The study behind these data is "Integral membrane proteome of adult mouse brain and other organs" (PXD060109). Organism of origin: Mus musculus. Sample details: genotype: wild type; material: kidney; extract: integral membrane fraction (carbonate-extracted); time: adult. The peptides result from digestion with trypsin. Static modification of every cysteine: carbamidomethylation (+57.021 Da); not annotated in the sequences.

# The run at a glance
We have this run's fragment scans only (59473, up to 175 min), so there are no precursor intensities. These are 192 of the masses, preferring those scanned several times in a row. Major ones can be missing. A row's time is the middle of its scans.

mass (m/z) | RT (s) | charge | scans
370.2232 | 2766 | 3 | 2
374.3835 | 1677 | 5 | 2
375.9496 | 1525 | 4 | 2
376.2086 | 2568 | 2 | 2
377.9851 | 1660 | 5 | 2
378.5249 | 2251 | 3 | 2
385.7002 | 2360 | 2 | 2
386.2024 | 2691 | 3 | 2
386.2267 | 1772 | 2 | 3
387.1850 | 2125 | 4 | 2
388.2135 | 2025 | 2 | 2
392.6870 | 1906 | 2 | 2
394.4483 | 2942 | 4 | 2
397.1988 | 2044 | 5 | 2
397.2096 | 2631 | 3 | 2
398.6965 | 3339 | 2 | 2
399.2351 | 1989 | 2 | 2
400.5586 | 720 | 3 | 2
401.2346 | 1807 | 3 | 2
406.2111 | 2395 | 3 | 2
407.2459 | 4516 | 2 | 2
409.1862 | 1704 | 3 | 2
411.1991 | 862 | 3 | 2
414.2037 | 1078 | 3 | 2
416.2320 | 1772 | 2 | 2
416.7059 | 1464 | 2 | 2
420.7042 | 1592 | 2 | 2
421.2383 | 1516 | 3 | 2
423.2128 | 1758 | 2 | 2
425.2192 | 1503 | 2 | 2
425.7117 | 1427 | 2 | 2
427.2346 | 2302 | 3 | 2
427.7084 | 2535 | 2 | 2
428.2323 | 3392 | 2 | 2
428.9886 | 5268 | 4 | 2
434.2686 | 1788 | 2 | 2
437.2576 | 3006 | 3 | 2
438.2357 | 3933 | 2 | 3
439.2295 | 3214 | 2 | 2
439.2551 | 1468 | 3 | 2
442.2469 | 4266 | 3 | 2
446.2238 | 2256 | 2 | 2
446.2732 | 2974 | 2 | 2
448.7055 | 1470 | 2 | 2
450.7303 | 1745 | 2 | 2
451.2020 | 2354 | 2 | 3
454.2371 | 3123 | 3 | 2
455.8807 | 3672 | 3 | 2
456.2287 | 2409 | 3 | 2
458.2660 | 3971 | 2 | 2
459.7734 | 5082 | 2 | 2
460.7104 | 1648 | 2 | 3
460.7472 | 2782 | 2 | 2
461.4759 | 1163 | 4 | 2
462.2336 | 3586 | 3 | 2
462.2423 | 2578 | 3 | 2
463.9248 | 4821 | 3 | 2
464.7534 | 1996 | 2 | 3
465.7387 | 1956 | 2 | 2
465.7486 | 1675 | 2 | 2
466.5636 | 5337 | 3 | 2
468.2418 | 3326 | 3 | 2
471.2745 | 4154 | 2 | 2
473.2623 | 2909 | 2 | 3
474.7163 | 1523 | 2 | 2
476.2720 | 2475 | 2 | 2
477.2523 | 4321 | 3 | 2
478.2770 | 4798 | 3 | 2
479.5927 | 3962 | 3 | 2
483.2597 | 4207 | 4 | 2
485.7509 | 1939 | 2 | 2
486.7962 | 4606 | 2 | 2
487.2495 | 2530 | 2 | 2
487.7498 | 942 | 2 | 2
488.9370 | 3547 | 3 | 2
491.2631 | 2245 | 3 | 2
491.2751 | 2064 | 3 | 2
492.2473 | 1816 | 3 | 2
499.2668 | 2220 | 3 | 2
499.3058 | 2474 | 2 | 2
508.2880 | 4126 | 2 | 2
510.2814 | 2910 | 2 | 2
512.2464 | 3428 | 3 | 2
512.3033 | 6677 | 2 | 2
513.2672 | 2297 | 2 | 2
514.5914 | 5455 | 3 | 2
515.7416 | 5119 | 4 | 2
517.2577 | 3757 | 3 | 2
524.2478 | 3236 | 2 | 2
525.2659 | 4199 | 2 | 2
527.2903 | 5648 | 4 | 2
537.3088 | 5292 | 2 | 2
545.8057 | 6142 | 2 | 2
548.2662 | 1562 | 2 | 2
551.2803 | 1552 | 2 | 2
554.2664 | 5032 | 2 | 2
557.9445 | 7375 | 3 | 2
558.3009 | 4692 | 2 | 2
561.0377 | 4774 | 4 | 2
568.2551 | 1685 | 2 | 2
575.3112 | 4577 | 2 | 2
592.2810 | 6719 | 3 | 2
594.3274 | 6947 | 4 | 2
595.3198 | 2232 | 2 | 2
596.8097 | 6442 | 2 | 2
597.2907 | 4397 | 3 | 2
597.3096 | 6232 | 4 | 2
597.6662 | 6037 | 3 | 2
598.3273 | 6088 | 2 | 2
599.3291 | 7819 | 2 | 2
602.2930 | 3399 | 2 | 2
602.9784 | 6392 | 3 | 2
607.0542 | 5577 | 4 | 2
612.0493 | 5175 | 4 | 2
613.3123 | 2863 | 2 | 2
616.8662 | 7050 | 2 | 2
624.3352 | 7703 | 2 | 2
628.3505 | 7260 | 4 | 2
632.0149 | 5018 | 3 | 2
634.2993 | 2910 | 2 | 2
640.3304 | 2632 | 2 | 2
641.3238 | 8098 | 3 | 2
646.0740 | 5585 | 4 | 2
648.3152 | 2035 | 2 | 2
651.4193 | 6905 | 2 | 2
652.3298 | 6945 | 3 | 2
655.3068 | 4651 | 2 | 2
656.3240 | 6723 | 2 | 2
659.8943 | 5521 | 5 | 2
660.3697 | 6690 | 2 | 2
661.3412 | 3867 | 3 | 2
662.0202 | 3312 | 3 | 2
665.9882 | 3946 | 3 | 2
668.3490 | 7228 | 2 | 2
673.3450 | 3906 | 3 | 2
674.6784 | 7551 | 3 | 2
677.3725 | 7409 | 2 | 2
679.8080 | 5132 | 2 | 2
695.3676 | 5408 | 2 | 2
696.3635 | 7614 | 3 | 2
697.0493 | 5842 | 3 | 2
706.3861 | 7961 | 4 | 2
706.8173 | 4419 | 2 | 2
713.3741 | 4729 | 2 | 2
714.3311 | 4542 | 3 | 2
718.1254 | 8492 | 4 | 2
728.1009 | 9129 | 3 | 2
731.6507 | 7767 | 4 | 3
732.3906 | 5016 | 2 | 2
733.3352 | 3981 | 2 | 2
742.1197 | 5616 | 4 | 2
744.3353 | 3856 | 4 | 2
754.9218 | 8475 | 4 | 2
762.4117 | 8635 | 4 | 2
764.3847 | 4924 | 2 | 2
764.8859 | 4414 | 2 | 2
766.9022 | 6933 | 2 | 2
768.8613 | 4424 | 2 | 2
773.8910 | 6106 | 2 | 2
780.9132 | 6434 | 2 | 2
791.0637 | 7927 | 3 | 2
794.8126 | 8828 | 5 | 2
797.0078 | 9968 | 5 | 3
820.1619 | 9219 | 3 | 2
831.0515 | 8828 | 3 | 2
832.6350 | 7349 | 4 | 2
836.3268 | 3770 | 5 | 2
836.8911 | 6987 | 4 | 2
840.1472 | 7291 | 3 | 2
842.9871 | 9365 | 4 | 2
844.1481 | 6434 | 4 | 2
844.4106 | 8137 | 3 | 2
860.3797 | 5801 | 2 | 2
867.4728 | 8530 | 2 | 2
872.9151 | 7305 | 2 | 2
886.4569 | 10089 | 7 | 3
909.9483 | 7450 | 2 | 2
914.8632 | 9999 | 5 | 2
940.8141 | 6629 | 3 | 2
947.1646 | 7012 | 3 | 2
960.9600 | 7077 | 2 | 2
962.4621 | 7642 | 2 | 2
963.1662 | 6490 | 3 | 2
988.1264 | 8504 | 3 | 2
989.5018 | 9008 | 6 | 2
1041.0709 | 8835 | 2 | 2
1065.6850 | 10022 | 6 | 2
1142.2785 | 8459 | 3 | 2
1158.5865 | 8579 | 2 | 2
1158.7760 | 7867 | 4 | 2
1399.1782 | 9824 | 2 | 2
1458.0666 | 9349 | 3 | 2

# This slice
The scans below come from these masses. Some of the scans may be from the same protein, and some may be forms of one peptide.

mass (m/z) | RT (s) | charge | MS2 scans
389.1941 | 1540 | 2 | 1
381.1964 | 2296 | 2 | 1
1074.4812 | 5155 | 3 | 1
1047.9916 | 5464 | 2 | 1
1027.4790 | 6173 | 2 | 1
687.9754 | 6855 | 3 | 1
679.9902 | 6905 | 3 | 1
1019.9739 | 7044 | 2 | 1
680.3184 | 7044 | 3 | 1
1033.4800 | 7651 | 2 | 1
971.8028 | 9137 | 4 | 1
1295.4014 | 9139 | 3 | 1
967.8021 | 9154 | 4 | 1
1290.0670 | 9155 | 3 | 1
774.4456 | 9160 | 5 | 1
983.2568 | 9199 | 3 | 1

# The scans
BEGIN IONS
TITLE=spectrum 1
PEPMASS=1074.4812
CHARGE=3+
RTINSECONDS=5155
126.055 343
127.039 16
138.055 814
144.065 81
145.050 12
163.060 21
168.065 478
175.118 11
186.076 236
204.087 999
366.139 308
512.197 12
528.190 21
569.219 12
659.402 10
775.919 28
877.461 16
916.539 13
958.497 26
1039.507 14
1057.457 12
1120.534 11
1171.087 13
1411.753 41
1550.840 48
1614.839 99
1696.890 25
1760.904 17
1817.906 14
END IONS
Interpretation: none found

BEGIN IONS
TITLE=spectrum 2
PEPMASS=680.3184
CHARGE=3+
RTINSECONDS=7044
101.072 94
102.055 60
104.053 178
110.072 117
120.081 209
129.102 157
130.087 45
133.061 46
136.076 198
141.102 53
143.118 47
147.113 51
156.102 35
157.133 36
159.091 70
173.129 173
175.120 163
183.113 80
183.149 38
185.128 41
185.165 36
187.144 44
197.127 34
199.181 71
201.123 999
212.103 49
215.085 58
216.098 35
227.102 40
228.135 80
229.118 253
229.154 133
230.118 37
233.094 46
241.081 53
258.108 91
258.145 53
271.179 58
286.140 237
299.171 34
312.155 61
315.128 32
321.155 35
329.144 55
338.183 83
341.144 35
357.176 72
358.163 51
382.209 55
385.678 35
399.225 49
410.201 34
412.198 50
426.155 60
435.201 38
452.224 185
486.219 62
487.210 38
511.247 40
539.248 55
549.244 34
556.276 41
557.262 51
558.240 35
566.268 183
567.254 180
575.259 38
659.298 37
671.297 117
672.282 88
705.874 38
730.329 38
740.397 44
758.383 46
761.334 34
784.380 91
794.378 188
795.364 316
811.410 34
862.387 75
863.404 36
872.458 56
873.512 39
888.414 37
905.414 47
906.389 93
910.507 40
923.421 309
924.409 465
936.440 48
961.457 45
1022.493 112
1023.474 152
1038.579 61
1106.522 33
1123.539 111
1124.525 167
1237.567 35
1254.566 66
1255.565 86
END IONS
Interpretation: DIQEAGGIMTVEDLN(+0.98)NYR, 80% / none of these, 20%
Protein: Glutathione hydrolase 1 proenzyme (Ggt1, Q60928), if the peptide is right
Explained peaks: 101.072 -> immonium Q, 102.055 -> immonium E, 104.053 -> immonium M, 136.076 -> immonium Y, 175.120 -> y1, 201.123 -> a2, 215.085 -> internal-MT-H2O, 228.135 -> internal-GGI, 229.118 -> b2, 233.094 -> internal-MT, 258.108 -> internal-QE, 299.171 -> internal-AGGI, 315.128 -> internal-EAGG, 321.155 -> y2-NH3, 329.144 -> internal-QEA, 338.183 -> y2, 357.176 -> b3, 358.163 -> internal-EDL, 435.201 -> y3-NH3, 452.224 -> y3, 486.219 -> b4, 539.248 -> b5-H2O, 549.244 -> y4-H2O, 557.262 -> b5, 567.254 -> y4, 671.297 -> b7, 784.380 -> b8, 795.364 -> y6, 906.389 -> y7-H2O, 924.409 -> y7, 1023.474 -> y8, 1106.522 -> y9-H2O, 1124.525 -> y9, 1237.567 -> y10-H2O, 1255.565 -> y10

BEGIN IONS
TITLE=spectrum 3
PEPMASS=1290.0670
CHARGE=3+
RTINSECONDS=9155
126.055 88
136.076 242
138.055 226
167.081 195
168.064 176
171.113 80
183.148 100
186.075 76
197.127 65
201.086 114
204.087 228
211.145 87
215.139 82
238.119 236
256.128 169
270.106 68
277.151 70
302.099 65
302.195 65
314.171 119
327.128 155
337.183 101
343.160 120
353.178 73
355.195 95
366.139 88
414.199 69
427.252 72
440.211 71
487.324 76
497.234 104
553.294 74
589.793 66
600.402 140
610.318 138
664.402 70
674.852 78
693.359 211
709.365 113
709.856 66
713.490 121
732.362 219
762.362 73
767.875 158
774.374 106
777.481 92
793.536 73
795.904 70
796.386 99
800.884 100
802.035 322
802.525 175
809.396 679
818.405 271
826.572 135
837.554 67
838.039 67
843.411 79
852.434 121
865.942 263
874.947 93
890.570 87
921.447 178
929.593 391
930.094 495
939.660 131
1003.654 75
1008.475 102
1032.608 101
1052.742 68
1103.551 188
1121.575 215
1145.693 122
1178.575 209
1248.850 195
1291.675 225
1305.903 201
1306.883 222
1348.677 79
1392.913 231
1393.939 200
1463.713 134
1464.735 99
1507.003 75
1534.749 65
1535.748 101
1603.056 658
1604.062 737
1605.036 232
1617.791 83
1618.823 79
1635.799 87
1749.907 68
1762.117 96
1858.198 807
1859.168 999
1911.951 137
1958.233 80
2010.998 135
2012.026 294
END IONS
Interpretation: AELIEHPMSIGLGDATLYVPSAPLSGPVLILILNILK, 99%
Protein: Glutathione hydrolase 1 proenzyme (Ggt1, Q60928)
Explained peaks: 136.076 -> immonium Y, 171.113 -> internal-IG, 183.148 -> internal-PL-CO, 197.127 -> internal-VP, 201.086 -> b2, 211.145 -> internal-PL, 215.139 -> internal-TL, 238.119 -> internal-PSA-H2O, 256.128 -> internal-PSA, 277.151 -> internal-LY, 314.171 -> b3, 343.160 -> internal-GLGD, 353.178 -> internal-PSAP, 355.195 -> internal-VPSA, 427.252 -> b4, 487.324 -> y4, 553.294 -> internal-PSAPLS, 589.793 -> b11++, 600.402 -> y5, 674.852 -> b13++, 693.359 -> b6, 713.490 -> y6, 732.362 -> b14++, 767.875 -> b15++, 802.035 -> y15++, 809.396 -> b16-H2O++, 818.405 -> b16++, 826.572 -> y7, 837.554 -> y16++, 865.942 -> b17-H2O++, 874.947 -> b17++, 921.447 -> b8, 929.593 -> y18++, 930.094 -> y18++ 13C, 939.660 -> y8, 1008.475 -> b9, 1052.742 -> y9, 1103.551 -> b10-H2O, 1121.575 -> b10, 1178.575 -> b11, 1248.850 -> y11, 1291.675 -> b12, 1305.903 -> y12, 1348.677 -> b13, 1392.913 -> y13, 1463.713 -> b14, 1534.749 -> b15, 1535.748 -> b15 13C, 1603.056 -> y15, 1604.062 -> y15 13C, 1617.791 -> b16-H2O, 1635.799 -> b16, 1858.198 -> y18, 1911.951 -> b18, 2010.998 -> b19

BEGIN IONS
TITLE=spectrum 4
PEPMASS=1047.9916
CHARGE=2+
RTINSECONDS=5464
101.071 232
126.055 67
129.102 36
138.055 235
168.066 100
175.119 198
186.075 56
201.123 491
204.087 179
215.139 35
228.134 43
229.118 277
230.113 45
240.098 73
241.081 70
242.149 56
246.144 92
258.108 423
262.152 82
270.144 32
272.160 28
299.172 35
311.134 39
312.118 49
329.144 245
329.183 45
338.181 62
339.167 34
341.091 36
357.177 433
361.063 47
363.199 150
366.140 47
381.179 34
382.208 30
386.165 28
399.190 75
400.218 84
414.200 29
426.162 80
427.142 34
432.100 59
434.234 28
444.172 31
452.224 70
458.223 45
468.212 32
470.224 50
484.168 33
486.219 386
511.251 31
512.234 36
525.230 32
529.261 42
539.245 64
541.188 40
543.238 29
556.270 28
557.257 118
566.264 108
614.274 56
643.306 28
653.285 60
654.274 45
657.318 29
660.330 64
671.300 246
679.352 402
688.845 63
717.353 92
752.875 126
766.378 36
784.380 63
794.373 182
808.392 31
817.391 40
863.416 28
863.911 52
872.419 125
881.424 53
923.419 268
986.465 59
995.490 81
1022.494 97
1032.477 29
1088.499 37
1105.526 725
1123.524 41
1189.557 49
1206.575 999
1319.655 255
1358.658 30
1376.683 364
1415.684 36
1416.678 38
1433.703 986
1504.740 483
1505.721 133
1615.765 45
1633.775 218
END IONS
Interpretation: not identified

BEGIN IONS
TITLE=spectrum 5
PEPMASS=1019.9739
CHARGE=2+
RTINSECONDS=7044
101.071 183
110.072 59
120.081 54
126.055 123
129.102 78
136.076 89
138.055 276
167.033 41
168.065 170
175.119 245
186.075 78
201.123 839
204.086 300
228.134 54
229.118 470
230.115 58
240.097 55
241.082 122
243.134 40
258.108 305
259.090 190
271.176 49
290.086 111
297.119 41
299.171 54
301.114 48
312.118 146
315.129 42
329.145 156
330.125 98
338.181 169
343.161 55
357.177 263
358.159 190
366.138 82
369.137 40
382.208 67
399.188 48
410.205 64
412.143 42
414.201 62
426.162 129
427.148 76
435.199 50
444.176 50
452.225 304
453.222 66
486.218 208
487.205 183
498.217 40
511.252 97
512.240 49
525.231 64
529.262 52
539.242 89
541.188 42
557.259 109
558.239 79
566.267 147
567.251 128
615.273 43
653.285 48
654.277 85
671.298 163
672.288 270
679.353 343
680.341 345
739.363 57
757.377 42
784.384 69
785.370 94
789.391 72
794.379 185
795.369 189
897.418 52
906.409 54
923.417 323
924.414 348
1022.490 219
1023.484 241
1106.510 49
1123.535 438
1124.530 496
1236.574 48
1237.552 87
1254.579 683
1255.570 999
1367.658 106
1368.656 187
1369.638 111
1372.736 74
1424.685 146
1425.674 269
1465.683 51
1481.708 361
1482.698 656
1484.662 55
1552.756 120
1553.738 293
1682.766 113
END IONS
Interpretation: DIQEAGGIMTVEDLN(+0.98)NYR, 90%
Protein: Glutathione hydrolase 1 proenzyme (Ggt1, Q60928)
Explained peaks: 101.071 -> immonium Q, 136.076 -> immonium Y, 175.119 -> y1, 201.123 -> a2, 228.134 -> internal-GGI, 229.118 -> b2, 230.115 -> internal-QE-CO, 240.097 -> internal-QE-H2O, 258.108 -> internal-QE, 299.171 -> internal-AGGI, 315.129 -> internal-EAGG, 329.145 -> internal-QEA, 338.181 -> y2, 343.161 -> internal-LN(+0.98)N, 357.177 -> b3, 358.159 -> internal-EDL, 435.199 -> y3-NH3, 452.225 -> y3, 486.218 -> b4, 529.262 -> a5, 539.242 -> b5-H2O, 557.259 -> b5, 567.251 -> y4, 653.285 -> b7-H2O, 654.277 -> b7-NH3, 671.298 -> b7, 680.341 -> y5, 784.384 -> b8, 795.369 -> y6, 897.418 -> b9-H2O, 906.409 -> y7-H2O, 924.414 -> y7, 1023.484 -> y8, 1106.510 -> y9-H2O, 1124.530 -> y9, 1237.552 -> y10-H2O, 1255.570 -> y10, 1368.656 -> y11, 1425.674 -> y12, 1465.683 -> y13-NH3, 1482.698 -> y13, 1553.738 -> y14, 1682.766 -> y15

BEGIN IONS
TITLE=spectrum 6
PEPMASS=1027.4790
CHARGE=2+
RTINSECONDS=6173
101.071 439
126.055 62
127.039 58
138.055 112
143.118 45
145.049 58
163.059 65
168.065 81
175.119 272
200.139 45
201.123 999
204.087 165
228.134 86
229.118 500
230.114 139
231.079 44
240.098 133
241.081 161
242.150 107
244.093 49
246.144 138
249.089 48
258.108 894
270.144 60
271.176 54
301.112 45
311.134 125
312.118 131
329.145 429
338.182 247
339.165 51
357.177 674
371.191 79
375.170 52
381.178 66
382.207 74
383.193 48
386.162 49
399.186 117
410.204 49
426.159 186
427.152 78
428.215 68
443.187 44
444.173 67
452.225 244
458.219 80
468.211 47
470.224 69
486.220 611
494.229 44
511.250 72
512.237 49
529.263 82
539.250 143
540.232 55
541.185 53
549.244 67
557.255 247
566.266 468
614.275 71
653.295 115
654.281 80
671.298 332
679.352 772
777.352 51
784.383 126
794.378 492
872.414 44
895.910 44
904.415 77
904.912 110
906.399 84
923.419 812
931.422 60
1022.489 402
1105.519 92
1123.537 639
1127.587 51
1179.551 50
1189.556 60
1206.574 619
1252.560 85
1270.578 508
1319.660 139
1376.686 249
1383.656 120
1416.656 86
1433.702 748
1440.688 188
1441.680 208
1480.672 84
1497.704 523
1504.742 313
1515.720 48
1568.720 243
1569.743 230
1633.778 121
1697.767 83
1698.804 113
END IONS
Relative to scan 5, the neutral mass is about 15.01 Da heavier. The peaks in common include that scan's b3, b4, b5, b7, b8, y1, y2 and y3. Moved by the same mass: that scan's y10 to 1270.578, y11 to 1383.656, y12 to 1440.688, y13 to 1497.704, y15 to 1697.767.
Interpretation: DIQEAGGIM(+15.99)TVEDLNNYR, 99%
Protein: Glutathione hydrolase 1 proenzyme (Ggt1, Q60928)
Explained peaks: 101.071 -> immonium Q, 175.119 -> y1, 200.139 -> internal-LN-CO, 201.123 -> a2, 228.134 -> internal-LN, 229.118 -> b2, 230.114 -> internal-QE-CO, 231.079 -> internal-M(+15.99)T-H2O, 240.098 -> internal-QE-H2O, 242.150 -> internal-IQ, 249.089 -> internal-M(+15.99)T, 258.108 -> internal-QE, 311.134 -> internal-QEA-H2O, 329.145 -> internal-QEA, 338.182 -> y2, 339.165 -> b3-H2O, 357.177 -> b3, 371.191 -> internal-IQE, 375.170 -> internal-GGIM(+15.99), 452.225 -> y3, 468.211 -> b4-H2O, 486.220 -> b4, 529.263 -> a5, 539.250 -> b5-H2O, 540.232 -> b5-NH3, 549.244 -> y4-NH3, 557.255 -> b5, 566.266 -> y4, 614.275 -> b6, 653.295 -> b7-H2O, 671.298 -> b7, 679.352 -> y5, 777.352 -> y6-NH3, 784.383 -> b8, 794.378 -> y6, 904.415 -> y16-H2O++, 904.912 -> y16-NH3++, 906.399 -> y7-NH3, 923.419 -> y7, 931.422 -> b9, 1022.489 -> y8, 1105.519 -> y9-H2O, 1123.537 -> y9, 1206.574 -> y10-CH4SO, 1252.560 -> y10-H2O, 1270.578 -> y10, 1319.660 -> y11-CH4SO, 1376.686 -> y12-CH4SO, 1383.656 -> y11, 1433.702 -> y13-CH4SO, 1440.688 -> y12, 1441.680 -> y12 13C, 1480.672 -> y13-NH3, 1497.704 -> y13, 1504.742 -> y14-CH4SO, 1633.778 -> y15-CH4SO, 1697.767 -> y15

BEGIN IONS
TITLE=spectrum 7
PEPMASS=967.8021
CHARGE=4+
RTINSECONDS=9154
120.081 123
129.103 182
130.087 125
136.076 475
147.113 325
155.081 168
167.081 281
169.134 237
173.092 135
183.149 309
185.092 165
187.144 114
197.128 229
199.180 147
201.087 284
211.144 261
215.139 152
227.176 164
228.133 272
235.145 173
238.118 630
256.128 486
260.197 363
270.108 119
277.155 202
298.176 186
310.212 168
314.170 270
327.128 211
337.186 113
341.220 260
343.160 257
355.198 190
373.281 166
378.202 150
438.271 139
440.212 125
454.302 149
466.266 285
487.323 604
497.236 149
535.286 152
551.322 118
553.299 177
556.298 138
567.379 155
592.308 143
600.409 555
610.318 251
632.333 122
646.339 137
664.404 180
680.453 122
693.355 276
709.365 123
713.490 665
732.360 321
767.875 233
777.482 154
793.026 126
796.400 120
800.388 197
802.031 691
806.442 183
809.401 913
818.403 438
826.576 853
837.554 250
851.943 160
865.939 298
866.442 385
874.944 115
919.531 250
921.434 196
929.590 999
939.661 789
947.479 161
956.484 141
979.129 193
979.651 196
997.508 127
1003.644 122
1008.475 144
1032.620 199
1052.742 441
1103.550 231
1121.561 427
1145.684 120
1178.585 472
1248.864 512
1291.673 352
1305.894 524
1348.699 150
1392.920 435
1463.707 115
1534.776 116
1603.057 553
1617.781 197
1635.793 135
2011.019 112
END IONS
The same neutral mass as scan 3, at another charge and at about the same time. Recurring here: that scan's y9, y11, y12, y13, y15, y15++, y16++ and y18++.
Interpretation: AELIEHPMSIGLGDATLYVPSAPLSGPVLILILNILK, 99%
Protein: Glutathione hydrolase 1 proenzyme (Ggt1, Q60928)
Explained peaks: 129.103 -> y1-H2O, 130.087 -> y1-NH3, 136.076 -> immonium Y, 147.113 -> y1, 155.081 -> internal-GP, 167.081 -> internal-PS-H2O, 169.134 -> internal-VP-CO, 173.092 -> a2, 183.149 -> internal-PL-CO, 185.092 -> internal-PS, 187.144 -> y3++, 197.128 -> internal-VP, 199.180 -> internal-LI-CO, 201.087 -> b2, 211.144 -> internal-PL, 215.139 -> internal-TL, 227.176 -> internal-LI, 228.133 -> internal-LN, 238.118 -> internal-PSA-H2O, 256.128 -> internal-PSA, 260.197 -> y2, 277.155 -> internal-LY, 298.176 -> internal-PLS, 310.212 -> internal-PVL, 314.170 -> b3, 341.220 -> internal-ILN, 343.160 -> internal-GLGD, 355.198 -> internal-VPSA, 373.281 -> y3, 378.202 -> internal-TLY, 454.302 -> internal-LILN, 466.266 -> internal-PSAPL, 487.323 -> y4, 551.322 -> internal-PLSGPV, 553.299 -> internal-PSAPLS, 556.298 -> b5, 600.409 -> y5, 646.339 -> b12++, 693.355 -> b6, 713.490 -> y6, 732.360 -> b14++, 767.875 -> b15++, 793.026 -> y15-H2O++, 802.031 -> y15++, 809.401 -> b16-H2O++, 818.403 -> b16++, 826.576 -> y7, 837.554 -> y16++, 865.939 -> b17-H2O++, 866.442 -> b17-H2O++ 13C, 874.944 -> b17++, 929.590 -> y18++, 939.661 -> y8, 947.479 -> b18-H2O++, 956.484 -> b18++, 979.129 -> y19++, 1008.475 -> b9, 1052.742 -> y9, 1103.550 -> b10-H2O, 1121.561 -> b10, 1178.585 -> b11, 1248.864 -> y11, 1291.673 -> b12, 1305.894 -> y12, 1348.699 -> b13, 1392.920 -> y13, 1463.707 -> b14, 1603.057 -> y15, 1617.781 -> b16-H2O, 1635.793 -> b16, 2011.019 -> b19

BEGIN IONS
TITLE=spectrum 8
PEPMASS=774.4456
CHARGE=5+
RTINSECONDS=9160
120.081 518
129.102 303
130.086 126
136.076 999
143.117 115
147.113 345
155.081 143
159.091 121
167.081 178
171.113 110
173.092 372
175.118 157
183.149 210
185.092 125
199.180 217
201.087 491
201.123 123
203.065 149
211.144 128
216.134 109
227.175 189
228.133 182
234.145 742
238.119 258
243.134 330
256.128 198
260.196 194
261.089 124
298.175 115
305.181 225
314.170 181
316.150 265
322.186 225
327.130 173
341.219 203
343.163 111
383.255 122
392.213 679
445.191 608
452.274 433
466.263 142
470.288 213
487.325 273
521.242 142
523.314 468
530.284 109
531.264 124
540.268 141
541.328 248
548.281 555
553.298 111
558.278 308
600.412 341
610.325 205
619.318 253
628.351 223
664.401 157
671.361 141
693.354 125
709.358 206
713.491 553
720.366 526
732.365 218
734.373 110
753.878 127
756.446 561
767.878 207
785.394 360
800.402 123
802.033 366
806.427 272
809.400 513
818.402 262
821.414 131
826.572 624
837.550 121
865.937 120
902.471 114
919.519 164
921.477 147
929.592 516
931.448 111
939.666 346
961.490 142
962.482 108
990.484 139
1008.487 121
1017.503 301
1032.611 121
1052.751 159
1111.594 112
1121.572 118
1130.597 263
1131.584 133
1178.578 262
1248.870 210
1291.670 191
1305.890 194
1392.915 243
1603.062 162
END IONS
The same neutral mass as scan 7, in a different charge state and at about the same time. Shared peaks include that scan's y9, y11, y12, y13, y15, y15++, y16++ and y18++.
Interpretation: AELIEHPMSIGLGDATLYVPSAPLSGPVLILILNILK, 99%
Protein: Glutathione hydrolase 1 proenzyme (Ggt1, Q60928)
Explained peaks: 129.102 -> y1-H2O, 130.086 -> y1-NH3, 136.076 -> immonium Y, 147.113 -> y1, 173.092 -> a2, 201.087 -> b2, 228.133 -> internal-GLG, 238.119 -> internal-PSA-H2O, 256.128 -> internal-PSA, 260.196 -> y2, 298.175 -> internal-PLS, 314.170 -> b3, 341.219 -> internal-ILN, 343.163 -> internal-GLGD, 466.263 -> internal-PSAPL, 487.325 -> y4, 553.298 -> internal-PSAPLS, 600.412 -> y5, 693.354 -> b6, 713.491 -> y6, 732.365 -> b14++, 767.878 -> b15++, 802.033 -> y15++, 809.400 -> b16-H2O++, 818.402 -> b16++, 826.572 -> y7, 837.550 -> y16++, 865.937 -> b17-H2O++, 929.592 -> y18++, 939.666 -> y8, 990.484 -> b9-H2O, 1008.487 -> b9, 1052.751 -> y9, 1121.572 -> b10, 1178.578 -> b11, 1248.870 -> y11, 1291.670 -> b12, 1305.890 -> y12, 1392.915 -> y13, 1603.062 -> y15

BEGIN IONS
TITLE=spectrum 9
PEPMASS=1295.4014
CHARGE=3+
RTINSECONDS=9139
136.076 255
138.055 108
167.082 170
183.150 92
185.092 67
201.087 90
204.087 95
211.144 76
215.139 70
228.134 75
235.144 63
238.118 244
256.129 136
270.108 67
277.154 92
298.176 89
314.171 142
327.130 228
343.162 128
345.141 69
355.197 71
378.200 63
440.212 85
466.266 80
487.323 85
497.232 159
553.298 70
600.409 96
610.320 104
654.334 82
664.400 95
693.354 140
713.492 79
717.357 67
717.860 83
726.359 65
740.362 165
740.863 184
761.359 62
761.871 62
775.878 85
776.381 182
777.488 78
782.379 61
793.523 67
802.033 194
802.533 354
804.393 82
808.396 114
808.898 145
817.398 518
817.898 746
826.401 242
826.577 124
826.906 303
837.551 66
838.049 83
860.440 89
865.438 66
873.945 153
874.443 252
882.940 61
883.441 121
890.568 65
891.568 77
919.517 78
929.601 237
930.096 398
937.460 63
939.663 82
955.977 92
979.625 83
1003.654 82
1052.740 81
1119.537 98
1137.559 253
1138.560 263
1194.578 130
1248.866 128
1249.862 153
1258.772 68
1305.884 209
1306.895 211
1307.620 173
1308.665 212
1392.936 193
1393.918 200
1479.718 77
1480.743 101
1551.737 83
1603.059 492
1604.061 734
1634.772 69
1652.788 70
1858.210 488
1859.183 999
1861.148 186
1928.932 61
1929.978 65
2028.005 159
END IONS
Against scan 8, the neutral mass is about 15.99 Da heavier. Recurring here: that scan's y9, y11, y12, y13, y15, y15++, y16++ and y18++. Moved by the same mass, divided by the ion's charge: scan 8's b10 to 1137.559, b11 to 1194.578, b14++ to 740.362, b15++ to 775.878, b16++ to 826.401.
Interpretation: AELIEHPM(+15.99)SIGLGDATLYVPSAPLSGPVLILILNILK, 99%
Protein: Glutathione hydrolase 1 proenzyme (Ggt1, Q60928)
Explained peaks: 136.076 -> immonium Y, 201.087 -> b2, 228.134 -> internal-GLG, 238.118 -> internal-PSA-H2O, 256.129 -> internal-PSA, 298.176 -> internal-PLS, 314.171 -> b3, 343.162 -> internal-GLGD, 345.141 -> internal-GDAT, 355.197 -> internal-VPSA, 378.200 -> internal-TLY, 466.266 -> internal-PSAPL, 487.323 -> y4, 553.298 -> internal-PSAPLS, 600.409 -> y5, 654.334 -> b12++, 693.354 -> b6, 713.492 -> y6, 740.362 -> b14++, 740.863 -> b14++ 13C, 775.878 -> b15++, 793.523 -> y15-NH3++, 802.033 -> y15++, 802.533 -> y15++ 13C, 817.398 -> b16-H2O++, 817.898 -> b16-H2O++ 13C, 826.401 -> b16++, 826.577 -> y7, 826.906 -> b16++ 13C, 837.551 -> y16++, 838.049 -> y16++ 13C, 873.945 -> b17-H2O++, 874.443 -> b17-H2O++ 13C, 882.940 -> b17++, 883.441 -> b17++ 13C, 929.601 -> y18++, 930.096 -> y18++ 13C, 937.460 -> b8, 939.663 -> y8, 1052.740 -> y9, 1119.537 -> b10-H2O, 1137.559 -> b10, 1138.560 -> b10 13C, 1194.578 -> b11, 1248.866 -> y11, 1249.862 -> y11 13C, 1305.884 -> y12, 1306.895 -> y12 13C, 1392.936 -> y13, 1479.718 -> b14, 1603.059 -> y15, 1604.061 -> y15 13C, 1858.210 -> y18

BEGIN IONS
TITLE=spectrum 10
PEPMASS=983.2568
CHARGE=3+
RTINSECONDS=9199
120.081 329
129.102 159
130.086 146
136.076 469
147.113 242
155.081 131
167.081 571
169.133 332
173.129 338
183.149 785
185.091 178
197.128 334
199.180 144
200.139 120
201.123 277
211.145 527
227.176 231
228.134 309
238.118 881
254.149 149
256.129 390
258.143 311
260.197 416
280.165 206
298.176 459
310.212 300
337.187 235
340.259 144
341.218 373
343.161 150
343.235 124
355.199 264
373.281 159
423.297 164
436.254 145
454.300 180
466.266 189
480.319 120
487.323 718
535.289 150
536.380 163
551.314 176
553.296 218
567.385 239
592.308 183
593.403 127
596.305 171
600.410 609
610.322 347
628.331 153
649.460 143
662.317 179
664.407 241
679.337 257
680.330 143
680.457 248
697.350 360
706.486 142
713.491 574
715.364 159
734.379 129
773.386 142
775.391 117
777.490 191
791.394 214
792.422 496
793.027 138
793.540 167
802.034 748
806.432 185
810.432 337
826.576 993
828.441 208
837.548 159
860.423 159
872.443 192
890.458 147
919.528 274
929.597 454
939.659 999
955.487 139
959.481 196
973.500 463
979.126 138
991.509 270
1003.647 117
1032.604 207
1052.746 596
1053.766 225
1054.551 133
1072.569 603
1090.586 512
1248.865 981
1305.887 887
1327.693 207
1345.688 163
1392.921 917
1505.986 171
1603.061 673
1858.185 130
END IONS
Relative to scan 3, this peptide measures about 920.43 Da lighter. Recurring here: that scan's y11, y12, y13, y15, y15++, y16++, y18 and y18++. Moved by the same mass: that scan's b11 to 258.143 (b3 here), b16 to 715.364 (b8 here), b18 to 991.509 (b10 here), b19 to 1090.586 (b11 here).
Interpretation: SIGLGDATLYVPSAPLSGPVLILILNILK, 99%
Protein: Glutathione hydrolase 1 proenzyme (Ggt1, Q60928)
Explained peaks: 129.102 -> y1-H2O, 130.086 -> y1-NH3, 136.076 -> immonium Y, 147.113 -> y1, 155.081 -> internal-GP, 167.081 -> internal-PS-H2O, 169.133 -> internal-VP-CO, 173.129 -> a2, 183.149 -> internal-PL-CO, 185.091 -> internal-PS, 197.128 -> internal-VP, 199.180 -> internal-LI-CO, 200.139 -> internal-LN-CO, 201.123 -> b2, 211.145 -> internal-PL, 227.176 -> internal-LI, 228.134 -> internal-LN, 238.118 -> internal-PSA-H2O, 254.149 -> internal-GPV, 256.129 -> internal-PSA, 258.143 -> b3, 260.197 -> y2, 280.165 -> internal-PLS-H2O, 298.176 -> internal-PLS, 310.212 -> internal-PVL, 340.259 -> internal-LIL, 341.218 -> internal-ILN, 343.161 -> internal-GLGD, 355.199 -> internal-VPSA, 373.281 -> y3, 423.297 -> internal-PVLI, 454.300 -> internal-LILN, 466.266 -> internal-PSAPL, 487.323 -> y4, 536.380 -> internal-PVLIL, 553.296 -> internal-PSAPLS, 596.305 -> b7-H2O, 600.410 -> y5, 649.460 -> internal-PVLILI, 697.350 -> b8-H2O, 713.491 -> y6, 715.364 -> b8, 793.027 -> y15-H2O++, 802.034 -> y15++, 810.432 -> b9-H2O, 826.576 -> y7, 828.441 -> b9, 837.548 -> y16++, 929.597 -> y18++, 939.659 -> y8, 973.500 -> b10-H2O, 979.126 -> y19++, 991.509 -> b10, 1052.746 -> y9, 1072.569 -> b11-H2O, 1090.586 -> b11, 1248.865 -> y11, 1305.887 -> y12, 1327.693 -> b14-H2O, 1345.688 -> b14, 1392.921 -> y13, 1505.986 -> y14, 1603.061 -> y15, 1858.185 -> y18

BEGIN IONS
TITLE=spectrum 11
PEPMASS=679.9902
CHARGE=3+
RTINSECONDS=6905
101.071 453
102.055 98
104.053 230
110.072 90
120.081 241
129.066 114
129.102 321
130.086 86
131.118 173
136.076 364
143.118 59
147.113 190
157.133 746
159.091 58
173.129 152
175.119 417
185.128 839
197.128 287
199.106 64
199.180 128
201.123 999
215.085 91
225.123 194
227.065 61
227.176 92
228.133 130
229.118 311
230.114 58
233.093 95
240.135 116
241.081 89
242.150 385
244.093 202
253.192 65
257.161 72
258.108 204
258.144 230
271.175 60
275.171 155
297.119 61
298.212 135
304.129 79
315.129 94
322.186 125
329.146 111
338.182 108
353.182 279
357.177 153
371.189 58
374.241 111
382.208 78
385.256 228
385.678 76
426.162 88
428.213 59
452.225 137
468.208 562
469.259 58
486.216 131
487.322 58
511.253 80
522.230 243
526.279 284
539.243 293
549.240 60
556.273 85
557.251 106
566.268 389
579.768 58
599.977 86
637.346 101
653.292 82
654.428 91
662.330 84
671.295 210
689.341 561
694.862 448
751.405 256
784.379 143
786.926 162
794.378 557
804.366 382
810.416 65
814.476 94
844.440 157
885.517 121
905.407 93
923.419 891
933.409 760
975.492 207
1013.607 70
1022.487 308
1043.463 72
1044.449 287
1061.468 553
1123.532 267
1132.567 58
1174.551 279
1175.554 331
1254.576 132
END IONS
Against scan 5, this peptide measures about 0.98 Da lighter. Recurring here: that scan's b3, b4, b5, b7, b8, y1, y2 and y3. Moved by the same mass: scan 5's y4 to 566.268, y6 to 794.378, y7 to 923.419, y8 to 1022.487, y9 to 1123.532.
Interpretation: DIQEAGGIMTVEDLNNYR, 99%
Protein: Glutathione hydrolase 1 proenzyme (Ggt1, Q60928)
Explained peaks: 101.071 -> immonium Q, 102.055 -> immonium E, 104.053 -> immonium M, 136.076 -> immonium Y, 175.119 -> y1, 201.123 -> a2, 228.133 -> internal-GGI, 229.118 -> b2, 258.108 -> internal-EAG, 315.129 -> internal-EAGG, 329.146 -> internal-QEA, 338.182 -> y2, 353.182 -> internal-IQE-H2O, 357.177 -> b3, 371.189 -> internal-IQE, 452.225 -> y3, 468.208 -> b4-H2O, 486.216 -> b4, 539.243 -> b5-H2O, 549.240 -> y4-NH3, 557.251 -> b5, 566.268 -> y4, 653.292 -> b7-H2O, 662.330 -> y5-NH3, 671.295 -> b7, 784.379 -> b8, 794.378 -> y6, 905.407 -> y7-H2O, 923.419 -> y7, 1022.487 -> y8, 1123.532 -> y9, 1254.576 -> y10
Probable second peptide in the scan: ALLQEDYGFFR (2+), giving 185.128 -> b2, 298.212 -> b3, 322.186 -> y2, 526.279 -> y4, 689.341 -> y5, 804.366 -> y6, 933.409 -> y7, 1061.468 -> y8, 1174.551 -> y9

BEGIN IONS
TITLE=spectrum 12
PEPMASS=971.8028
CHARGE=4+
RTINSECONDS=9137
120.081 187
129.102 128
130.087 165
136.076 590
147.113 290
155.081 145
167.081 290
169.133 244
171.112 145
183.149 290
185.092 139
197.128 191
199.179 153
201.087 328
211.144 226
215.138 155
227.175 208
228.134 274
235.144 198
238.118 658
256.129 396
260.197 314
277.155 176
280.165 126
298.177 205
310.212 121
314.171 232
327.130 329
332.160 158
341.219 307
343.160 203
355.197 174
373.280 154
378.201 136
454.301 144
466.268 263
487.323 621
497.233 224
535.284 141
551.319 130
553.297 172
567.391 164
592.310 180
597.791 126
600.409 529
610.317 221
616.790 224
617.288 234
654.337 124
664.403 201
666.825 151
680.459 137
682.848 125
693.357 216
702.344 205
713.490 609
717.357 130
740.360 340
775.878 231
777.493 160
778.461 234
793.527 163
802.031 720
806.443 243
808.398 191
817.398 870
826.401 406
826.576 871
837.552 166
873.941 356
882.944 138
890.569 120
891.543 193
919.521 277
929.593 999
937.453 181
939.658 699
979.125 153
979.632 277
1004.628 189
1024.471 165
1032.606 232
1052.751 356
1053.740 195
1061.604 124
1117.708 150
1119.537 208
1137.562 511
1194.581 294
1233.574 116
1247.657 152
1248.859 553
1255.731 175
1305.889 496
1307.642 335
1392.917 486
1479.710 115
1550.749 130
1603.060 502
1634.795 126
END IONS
The same neutral mass as scan 9, in a different charge state and at about the same time. The peaks in common include that scan's y9, y11, y12, y13, y15, y15++, y16++ and y18++.
Interpretation: AELIEHPM(+15.99)SIGLGDATLYVPSAPLSGPVLILILNILK, 99%
Protein: Glutathione hydrolase 1 proenzyme (Ggt1, Q60928)
Explained peaks: 129.102 -> y1-H2O, 130.087 -> y1-NH3, 136.076 -> immonium Y, 147.113 -> y1, 155.081 -> internal-GP, 167.081 -> internal-PS-H2O, 169.133 -> internal-VP-CO, 171.112 -> internal-IG, 183.149 -> internal-PL-CO, 185.092 -> internal-PS, 197.128 -> internal-VP, 199.179 -> internal-LI-CO, 201.087 -> b2, 211.144 -> internal-PL, 215.138 -> internal-TL, 227.175 -> internal-LI, 228.134 -> internal-LN, 238.118 -> internal-PSA-H2O, 256.129 -> internal-PSA, 260.197 -> y2, 277.155 -> internal-LY, 280.165 -> internal-PLS-H2O, 298.177 -> internal-PLS, 310.212 -> internal-PVL, 314.171 -> b3, 341.219 -> internal-ILN, 343.160 -> internal-GLGD, 355.197 -> internal-VPSA, 373.280 -> y3, 378.201 -> internal-TLY, 454.301 -> internal-LILN, 466.268 -> internal-PSAPL, 487.323 -> y4, 551.319 -> internal-PLSGPV, 553.297 -> internal-PSAPLS, 597.791 -> b11++, 600.409 -> y5, 654.337 -> b12++, 682.848 -> b13++, 693.357 -> b6, 713.490 -> y6, 740.360 -> b14++, 775.878 -> b15++, 793.527 -> y15-NH3++, 802.031 -> y15++, 817.398 -> b16-H2O++, 826.401 -> b16++, 826.576 -> y7, 837.552 -> y16++, 873.941 -> b17-H2O++, 882.944 -> b17++, 929.593 -> y18++, 937.453 -> b8, 939.658 -> y8, 979.125 -> y19++, 979.632 -> y19++ 13C, 1024.471 -> b9, 1052.751 -> y9, 1119.537 -> b10-H2O, 1137.562 -> b10, 1194.581 -> b11, 1248.859 -> y11, 1305.889 -> y12, 1392.917 -> y13, 1479.710 -> b14, 1550.749 -> b15, 1603.060 -> y15

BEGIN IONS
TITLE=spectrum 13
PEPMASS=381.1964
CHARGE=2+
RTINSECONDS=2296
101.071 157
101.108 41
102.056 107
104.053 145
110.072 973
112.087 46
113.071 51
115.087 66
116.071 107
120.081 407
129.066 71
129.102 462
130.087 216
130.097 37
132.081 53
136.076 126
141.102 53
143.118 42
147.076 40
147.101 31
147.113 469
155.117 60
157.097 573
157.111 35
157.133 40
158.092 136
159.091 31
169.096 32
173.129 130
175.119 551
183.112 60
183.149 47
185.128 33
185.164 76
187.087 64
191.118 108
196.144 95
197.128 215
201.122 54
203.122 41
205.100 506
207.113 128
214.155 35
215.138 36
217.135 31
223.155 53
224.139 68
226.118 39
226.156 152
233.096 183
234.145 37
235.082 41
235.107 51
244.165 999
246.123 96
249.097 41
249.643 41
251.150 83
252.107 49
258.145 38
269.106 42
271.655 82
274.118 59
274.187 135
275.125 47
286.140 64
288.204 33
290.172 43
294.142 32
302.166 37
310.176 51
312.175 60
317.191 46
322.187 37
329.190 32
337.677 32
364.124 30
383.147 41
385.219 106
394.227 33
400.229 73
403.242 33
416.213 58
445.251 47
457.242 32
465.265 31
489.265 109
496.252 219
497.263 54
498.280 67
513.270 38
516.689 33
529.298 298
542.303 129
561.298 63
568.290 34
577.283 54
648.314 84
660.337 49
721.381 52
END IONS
Interpretation: TMLGDPK, 98%
Protein: Glutathione hydrolase 1 proenzyme (Ggt1, Q60928)
Explained peaks: 101.108 -> immonium K, 104.053 -> immonium M, 129.102 -> y1-H2O, 130.087 -> y1-NH3, 147.113 -> y1, 205.100 -> a2, 226.156 -> y2-H2O, 233.096 -> b2, 244.165 -> y2, 286.140 -> internal-LGD, 416.213 -> y4, 529.298 -> y5, 660.337 -> y6

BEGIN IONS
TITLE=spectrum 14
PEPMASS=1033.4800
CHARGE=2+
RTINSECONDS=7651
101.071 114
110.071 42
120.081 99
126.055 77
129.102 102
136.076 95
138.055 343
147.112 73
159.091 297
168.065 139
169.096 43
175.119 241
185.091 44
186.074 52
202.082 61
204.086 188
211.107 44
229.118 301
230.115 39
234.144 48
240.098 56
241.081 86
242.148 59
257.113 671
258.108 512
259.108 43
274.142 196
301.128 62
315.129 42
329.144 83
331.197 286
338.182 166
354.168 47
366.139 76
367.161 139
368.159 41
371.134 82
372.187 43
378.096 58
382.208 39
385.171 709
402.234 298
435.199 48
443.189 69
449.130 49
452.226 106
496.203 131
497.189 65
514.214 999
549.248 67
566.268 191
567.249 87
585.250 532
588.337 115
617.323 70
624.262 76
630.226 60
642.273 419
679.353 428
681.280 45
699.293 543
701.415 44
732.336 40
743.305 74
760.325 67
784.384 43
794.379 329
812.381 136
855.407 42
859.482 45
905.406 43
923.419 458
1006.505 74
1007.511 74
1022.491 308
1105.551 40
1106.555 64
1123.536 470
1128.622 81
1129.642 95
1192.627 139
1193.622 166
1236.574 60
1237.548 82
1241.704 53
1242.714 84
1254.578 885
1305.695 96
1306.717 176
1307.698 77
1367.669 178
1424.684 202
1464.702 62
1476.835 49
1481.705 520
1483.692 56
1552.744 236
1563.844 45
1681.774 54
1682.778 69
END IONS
Relative to scan 11, this peptide measures about 28.00 Da heavier. Shared peaks include scan 11's y2, y3, y4, y6, y7, y8, y9 and y10. Moved by the same mass: that scan's b2 to 257.113, b3 to 385.171, b4 to 514.214, b5 to 585.250, b7 to 699.293.
Interpretation: (+27.99)-DIQEAGGIMTVEDLNNYR, 85% / none of these, 15%
Protein: Glutathione hydrolase 1 proenzyme (Ggt1, Q60928)
Explained peaks: 101.071 -> immonium Q, 136.076 -> immonium Y, 175.119 -> y1, 229.118 -> a2, 230.115 -> internal-QE-CO, 240.098 -> internal-QE-H2O, 242.148 -> internal-IQ, 257.113 -> b2, 258.108 -> internal-QE, 315.129 -> internal-EAGG, 329.144 -> internal-QEA, 338.182 -> y2, 367.161 -> b3-H2O, 385.171 -> b3, 435.199 -> y3-NH3, 452.226 -> y3, 496.203 -> b4-H2O, 497.189 -> b4-NH3, 514.214 -> b4, 566.268 -> y4, 585.250 -> b5, 624.262 -> b6-H2O, 642.273 -> b6, 679.353 -> y5, 681.280 -> b7-H2O, 699.293 -> b7, 784.384 -> a8, 794.379 -> y6, 812.381 -> b8, 905.406 -> y7-H2O, 923.419 -> y7, 1022.491 -> y8, 1123.536 -> y9, 1236.574 -> y10-H2O, 1237.548 -> y10-NH3, 1254.578 -> y10, 1367.669 -> y11, 1424.684 -> y12, 1481.705 -> y13, 1552.744 -> y14, 1681.774 -> y15, 1682.778 -> y15 13C

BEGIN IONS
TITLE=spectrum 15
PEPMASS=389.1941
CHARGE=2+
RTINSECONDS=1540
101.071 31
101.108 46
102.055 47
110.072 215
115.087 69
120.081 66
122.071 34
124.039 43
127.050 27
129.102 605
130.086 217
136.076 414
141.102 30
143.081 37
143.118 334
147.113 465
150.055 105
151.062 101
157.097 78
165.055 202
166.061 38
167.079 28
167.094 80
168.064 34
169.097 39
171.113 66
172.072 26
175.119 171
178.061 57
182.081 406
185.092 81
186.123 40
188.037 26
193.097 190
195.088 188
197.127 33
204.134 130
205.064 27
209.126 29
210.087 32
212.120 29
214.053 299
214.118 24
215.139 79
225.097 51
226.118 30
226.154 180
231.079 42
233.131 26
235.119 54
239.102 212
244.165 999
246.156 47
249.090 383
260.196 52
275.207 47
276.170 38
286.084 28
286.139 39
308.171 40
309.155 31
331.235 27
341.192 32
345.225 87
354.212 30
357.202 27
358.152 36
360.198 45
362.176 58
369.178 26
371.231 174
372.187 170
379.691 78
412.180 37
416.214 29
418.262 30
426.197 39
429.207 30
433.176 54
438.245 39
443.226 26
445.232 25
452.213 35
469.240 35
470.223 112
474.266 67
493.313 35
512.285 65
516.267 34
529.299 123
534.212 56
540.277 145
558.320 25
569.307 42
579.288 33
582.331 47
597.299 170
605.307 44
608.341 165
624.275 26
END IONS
Against scan 13, this peptide measures about 16.00 Da heavier. The peaks in common include scan 13's y1, y2, y4 and y5. Shifted by that mass: that scan's b2 to 249.090.
Interpretation: TM(+15.99)LGDPK, 95%
Protein: Glutathione hydrolase 1 proenzyme (Ggt1, Q60928)
Explained peaks: 101.108 -> immonium K, 129.102 -> y1-H2O, 130.086 -> y1-NH3, 147.113 -> y1, 185.092 -> b2-CH4SO, 226.154 -> y2-H2O, 231.079 -> b2-H2O, 244.165 -> y2, 249.090 -> b2, 286.139 -> internal-LGD, 362.176 -> b3, 416.214 -> y4, 433.176 -> internal-M(+15.99)LGD, 470.223 -> b5-CH4SO, 529.299 -> y5
Probable second peptide in the scan: KGGEPAGY (2+), giving 182.081 -> y1, 186.123 -> b2, 239.102 -> y2, 372.187 -> b4, 469.240 -> b5, 540.277 -> b6, 597.299 -> b7

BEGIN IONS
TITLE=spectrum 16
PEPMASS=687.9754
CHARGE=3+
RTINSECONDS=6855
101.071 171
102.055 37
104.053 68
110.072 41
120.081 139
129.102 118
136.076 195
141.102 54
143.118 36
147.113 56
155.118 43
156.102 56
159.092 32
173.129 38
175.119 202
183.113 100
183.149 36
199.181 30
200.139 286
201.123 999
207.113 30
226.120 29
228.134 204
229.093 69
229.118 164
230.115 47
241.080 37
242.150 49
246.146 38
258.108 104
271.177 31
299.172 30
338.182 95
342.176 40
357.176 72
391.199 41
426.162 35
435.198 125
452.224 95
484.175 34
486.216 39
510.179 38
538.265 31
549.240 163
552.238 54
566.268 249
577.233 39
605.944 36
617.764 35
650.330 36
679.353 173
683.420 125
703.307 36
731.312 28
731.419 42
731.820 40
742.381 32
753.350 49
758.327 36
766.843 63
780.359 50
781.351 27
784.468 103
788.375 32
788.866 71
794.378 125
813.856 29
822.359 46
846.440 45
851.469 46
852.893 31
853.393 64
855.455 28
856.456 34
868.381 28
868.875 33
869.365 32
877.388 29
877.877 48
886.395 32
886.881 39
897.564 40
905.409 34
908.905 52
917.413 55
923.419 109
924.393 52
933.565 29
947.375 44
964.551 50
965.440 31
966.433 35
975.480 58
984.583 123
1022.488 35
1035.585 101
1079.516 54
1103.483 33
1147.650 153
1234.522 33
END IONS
Relative to scan 11, the neutral mass is about 23.96 Da heavier. The peaks in common include scan 11's b3, y1, y2, y3, y4, y6, y7 and y8. Moved by the same mass: scan 11's b4 to 510.179.
Interpretation: DIQEAGGIMTVEDLNNYR with an aluminium ion in place of three protons (+23.958 Da); the site is not settled, 90%
Protein: Glutathione hydrolase 1 proenzyme (Ggt1, Q60928)
Explained peaks: 101.071 -> immonium Q, 102.055 -> immonium E, 104.053 -> immonium M, 136.076 -> immonium Y, 175.119 -> y1, 200.139 -> internal-LN-CO, 201.123 -> a2, 228.134 -> internal-LN, 229.093 -> internal-NN, 229.118 -> b2, 242.150 -> internal-IQ, 299.172 -> internal-AGGI, 338.182 -> y2, 342.176 -> internal-LNN, 357.176 -> b3, 435.198 -> y3-NH3, 452.224 -> y3, 510.179 -> b4, 549.240 -> y4-NH3, 566.268 -> y4, 679.353 -> y5, 794.378 -> y6, 905.409 -> y7-H2O, 923.419 -> y7, 965.440 -> y17-NH3++, 1022.488 -> y8

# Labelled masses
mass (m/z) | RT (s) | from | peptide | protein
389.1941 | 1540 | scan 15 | TM(+15.99)LGDPK | Ggt1
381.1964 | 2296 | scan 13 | TMLGDPK | Ggt1
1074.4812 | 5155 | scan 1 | unassigned | -
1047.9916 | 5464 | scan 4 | unassigned | -
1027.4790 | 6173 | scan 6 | DIQEAGGIM(+15.99)TVEDLNNYR | Ggt1
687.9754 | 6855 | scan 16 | DIQEAGGIMTVEDLNNYR plus an aluminium ion in place of three protons (+23.958 Da), site not determined | Ggt1
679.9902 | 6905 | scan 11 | DIQEAGGIMTVEDLNNYR | Ggt1
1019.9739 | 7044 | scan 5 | DIQEAGGIMTVEDLN(+0.98)NYR | Ggt1
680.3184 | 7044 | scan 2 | DIQEAGGIMTVEDLN(+0.98)NYR (uncertain) | Ggt1, if the peptide is right
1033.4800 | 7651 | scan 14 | (+27.99)-DIQEAGGIMTVEDLNNYR | Ggt1
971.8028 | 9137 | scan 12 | AELIEHPM(+15.99)SIGLGDATLYVPSAPLSGPVLILILNILK | Ggt1
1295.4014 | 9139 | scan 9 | AELIEHPM(+15.99)SIGLGDATLYVPSAPLSGPVLILILNILK | Ggt1
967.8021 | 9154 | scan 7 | AELIEHPMSIGLGDATLYVPSAPLSGPVLILILNILK | Ggt1
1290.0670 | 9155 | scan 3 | AELIEHPMSIGLGDATLYVPSAPLSGPVLILILNILK | Ggt1
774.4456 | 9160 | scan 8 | AELIEHPMSIGLGDATLYVPSAPLSGPVLILILNILK | Ggt1
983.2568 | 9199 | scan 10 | SIGLGDATLYVPSAPLSGPVLILILNILK | Ggt1

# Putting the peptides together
- Scans 3, 5, 6, 7, 8, 9, 10, 11, 12, 13, 14, 15 and 16: 4 peptides of Glutathione hydrolase 1 proenzyme (Ggt1, Q60928). These scans cover residues 239-293 and 327-333 of its 568 residues. Scan 2 may belong here too.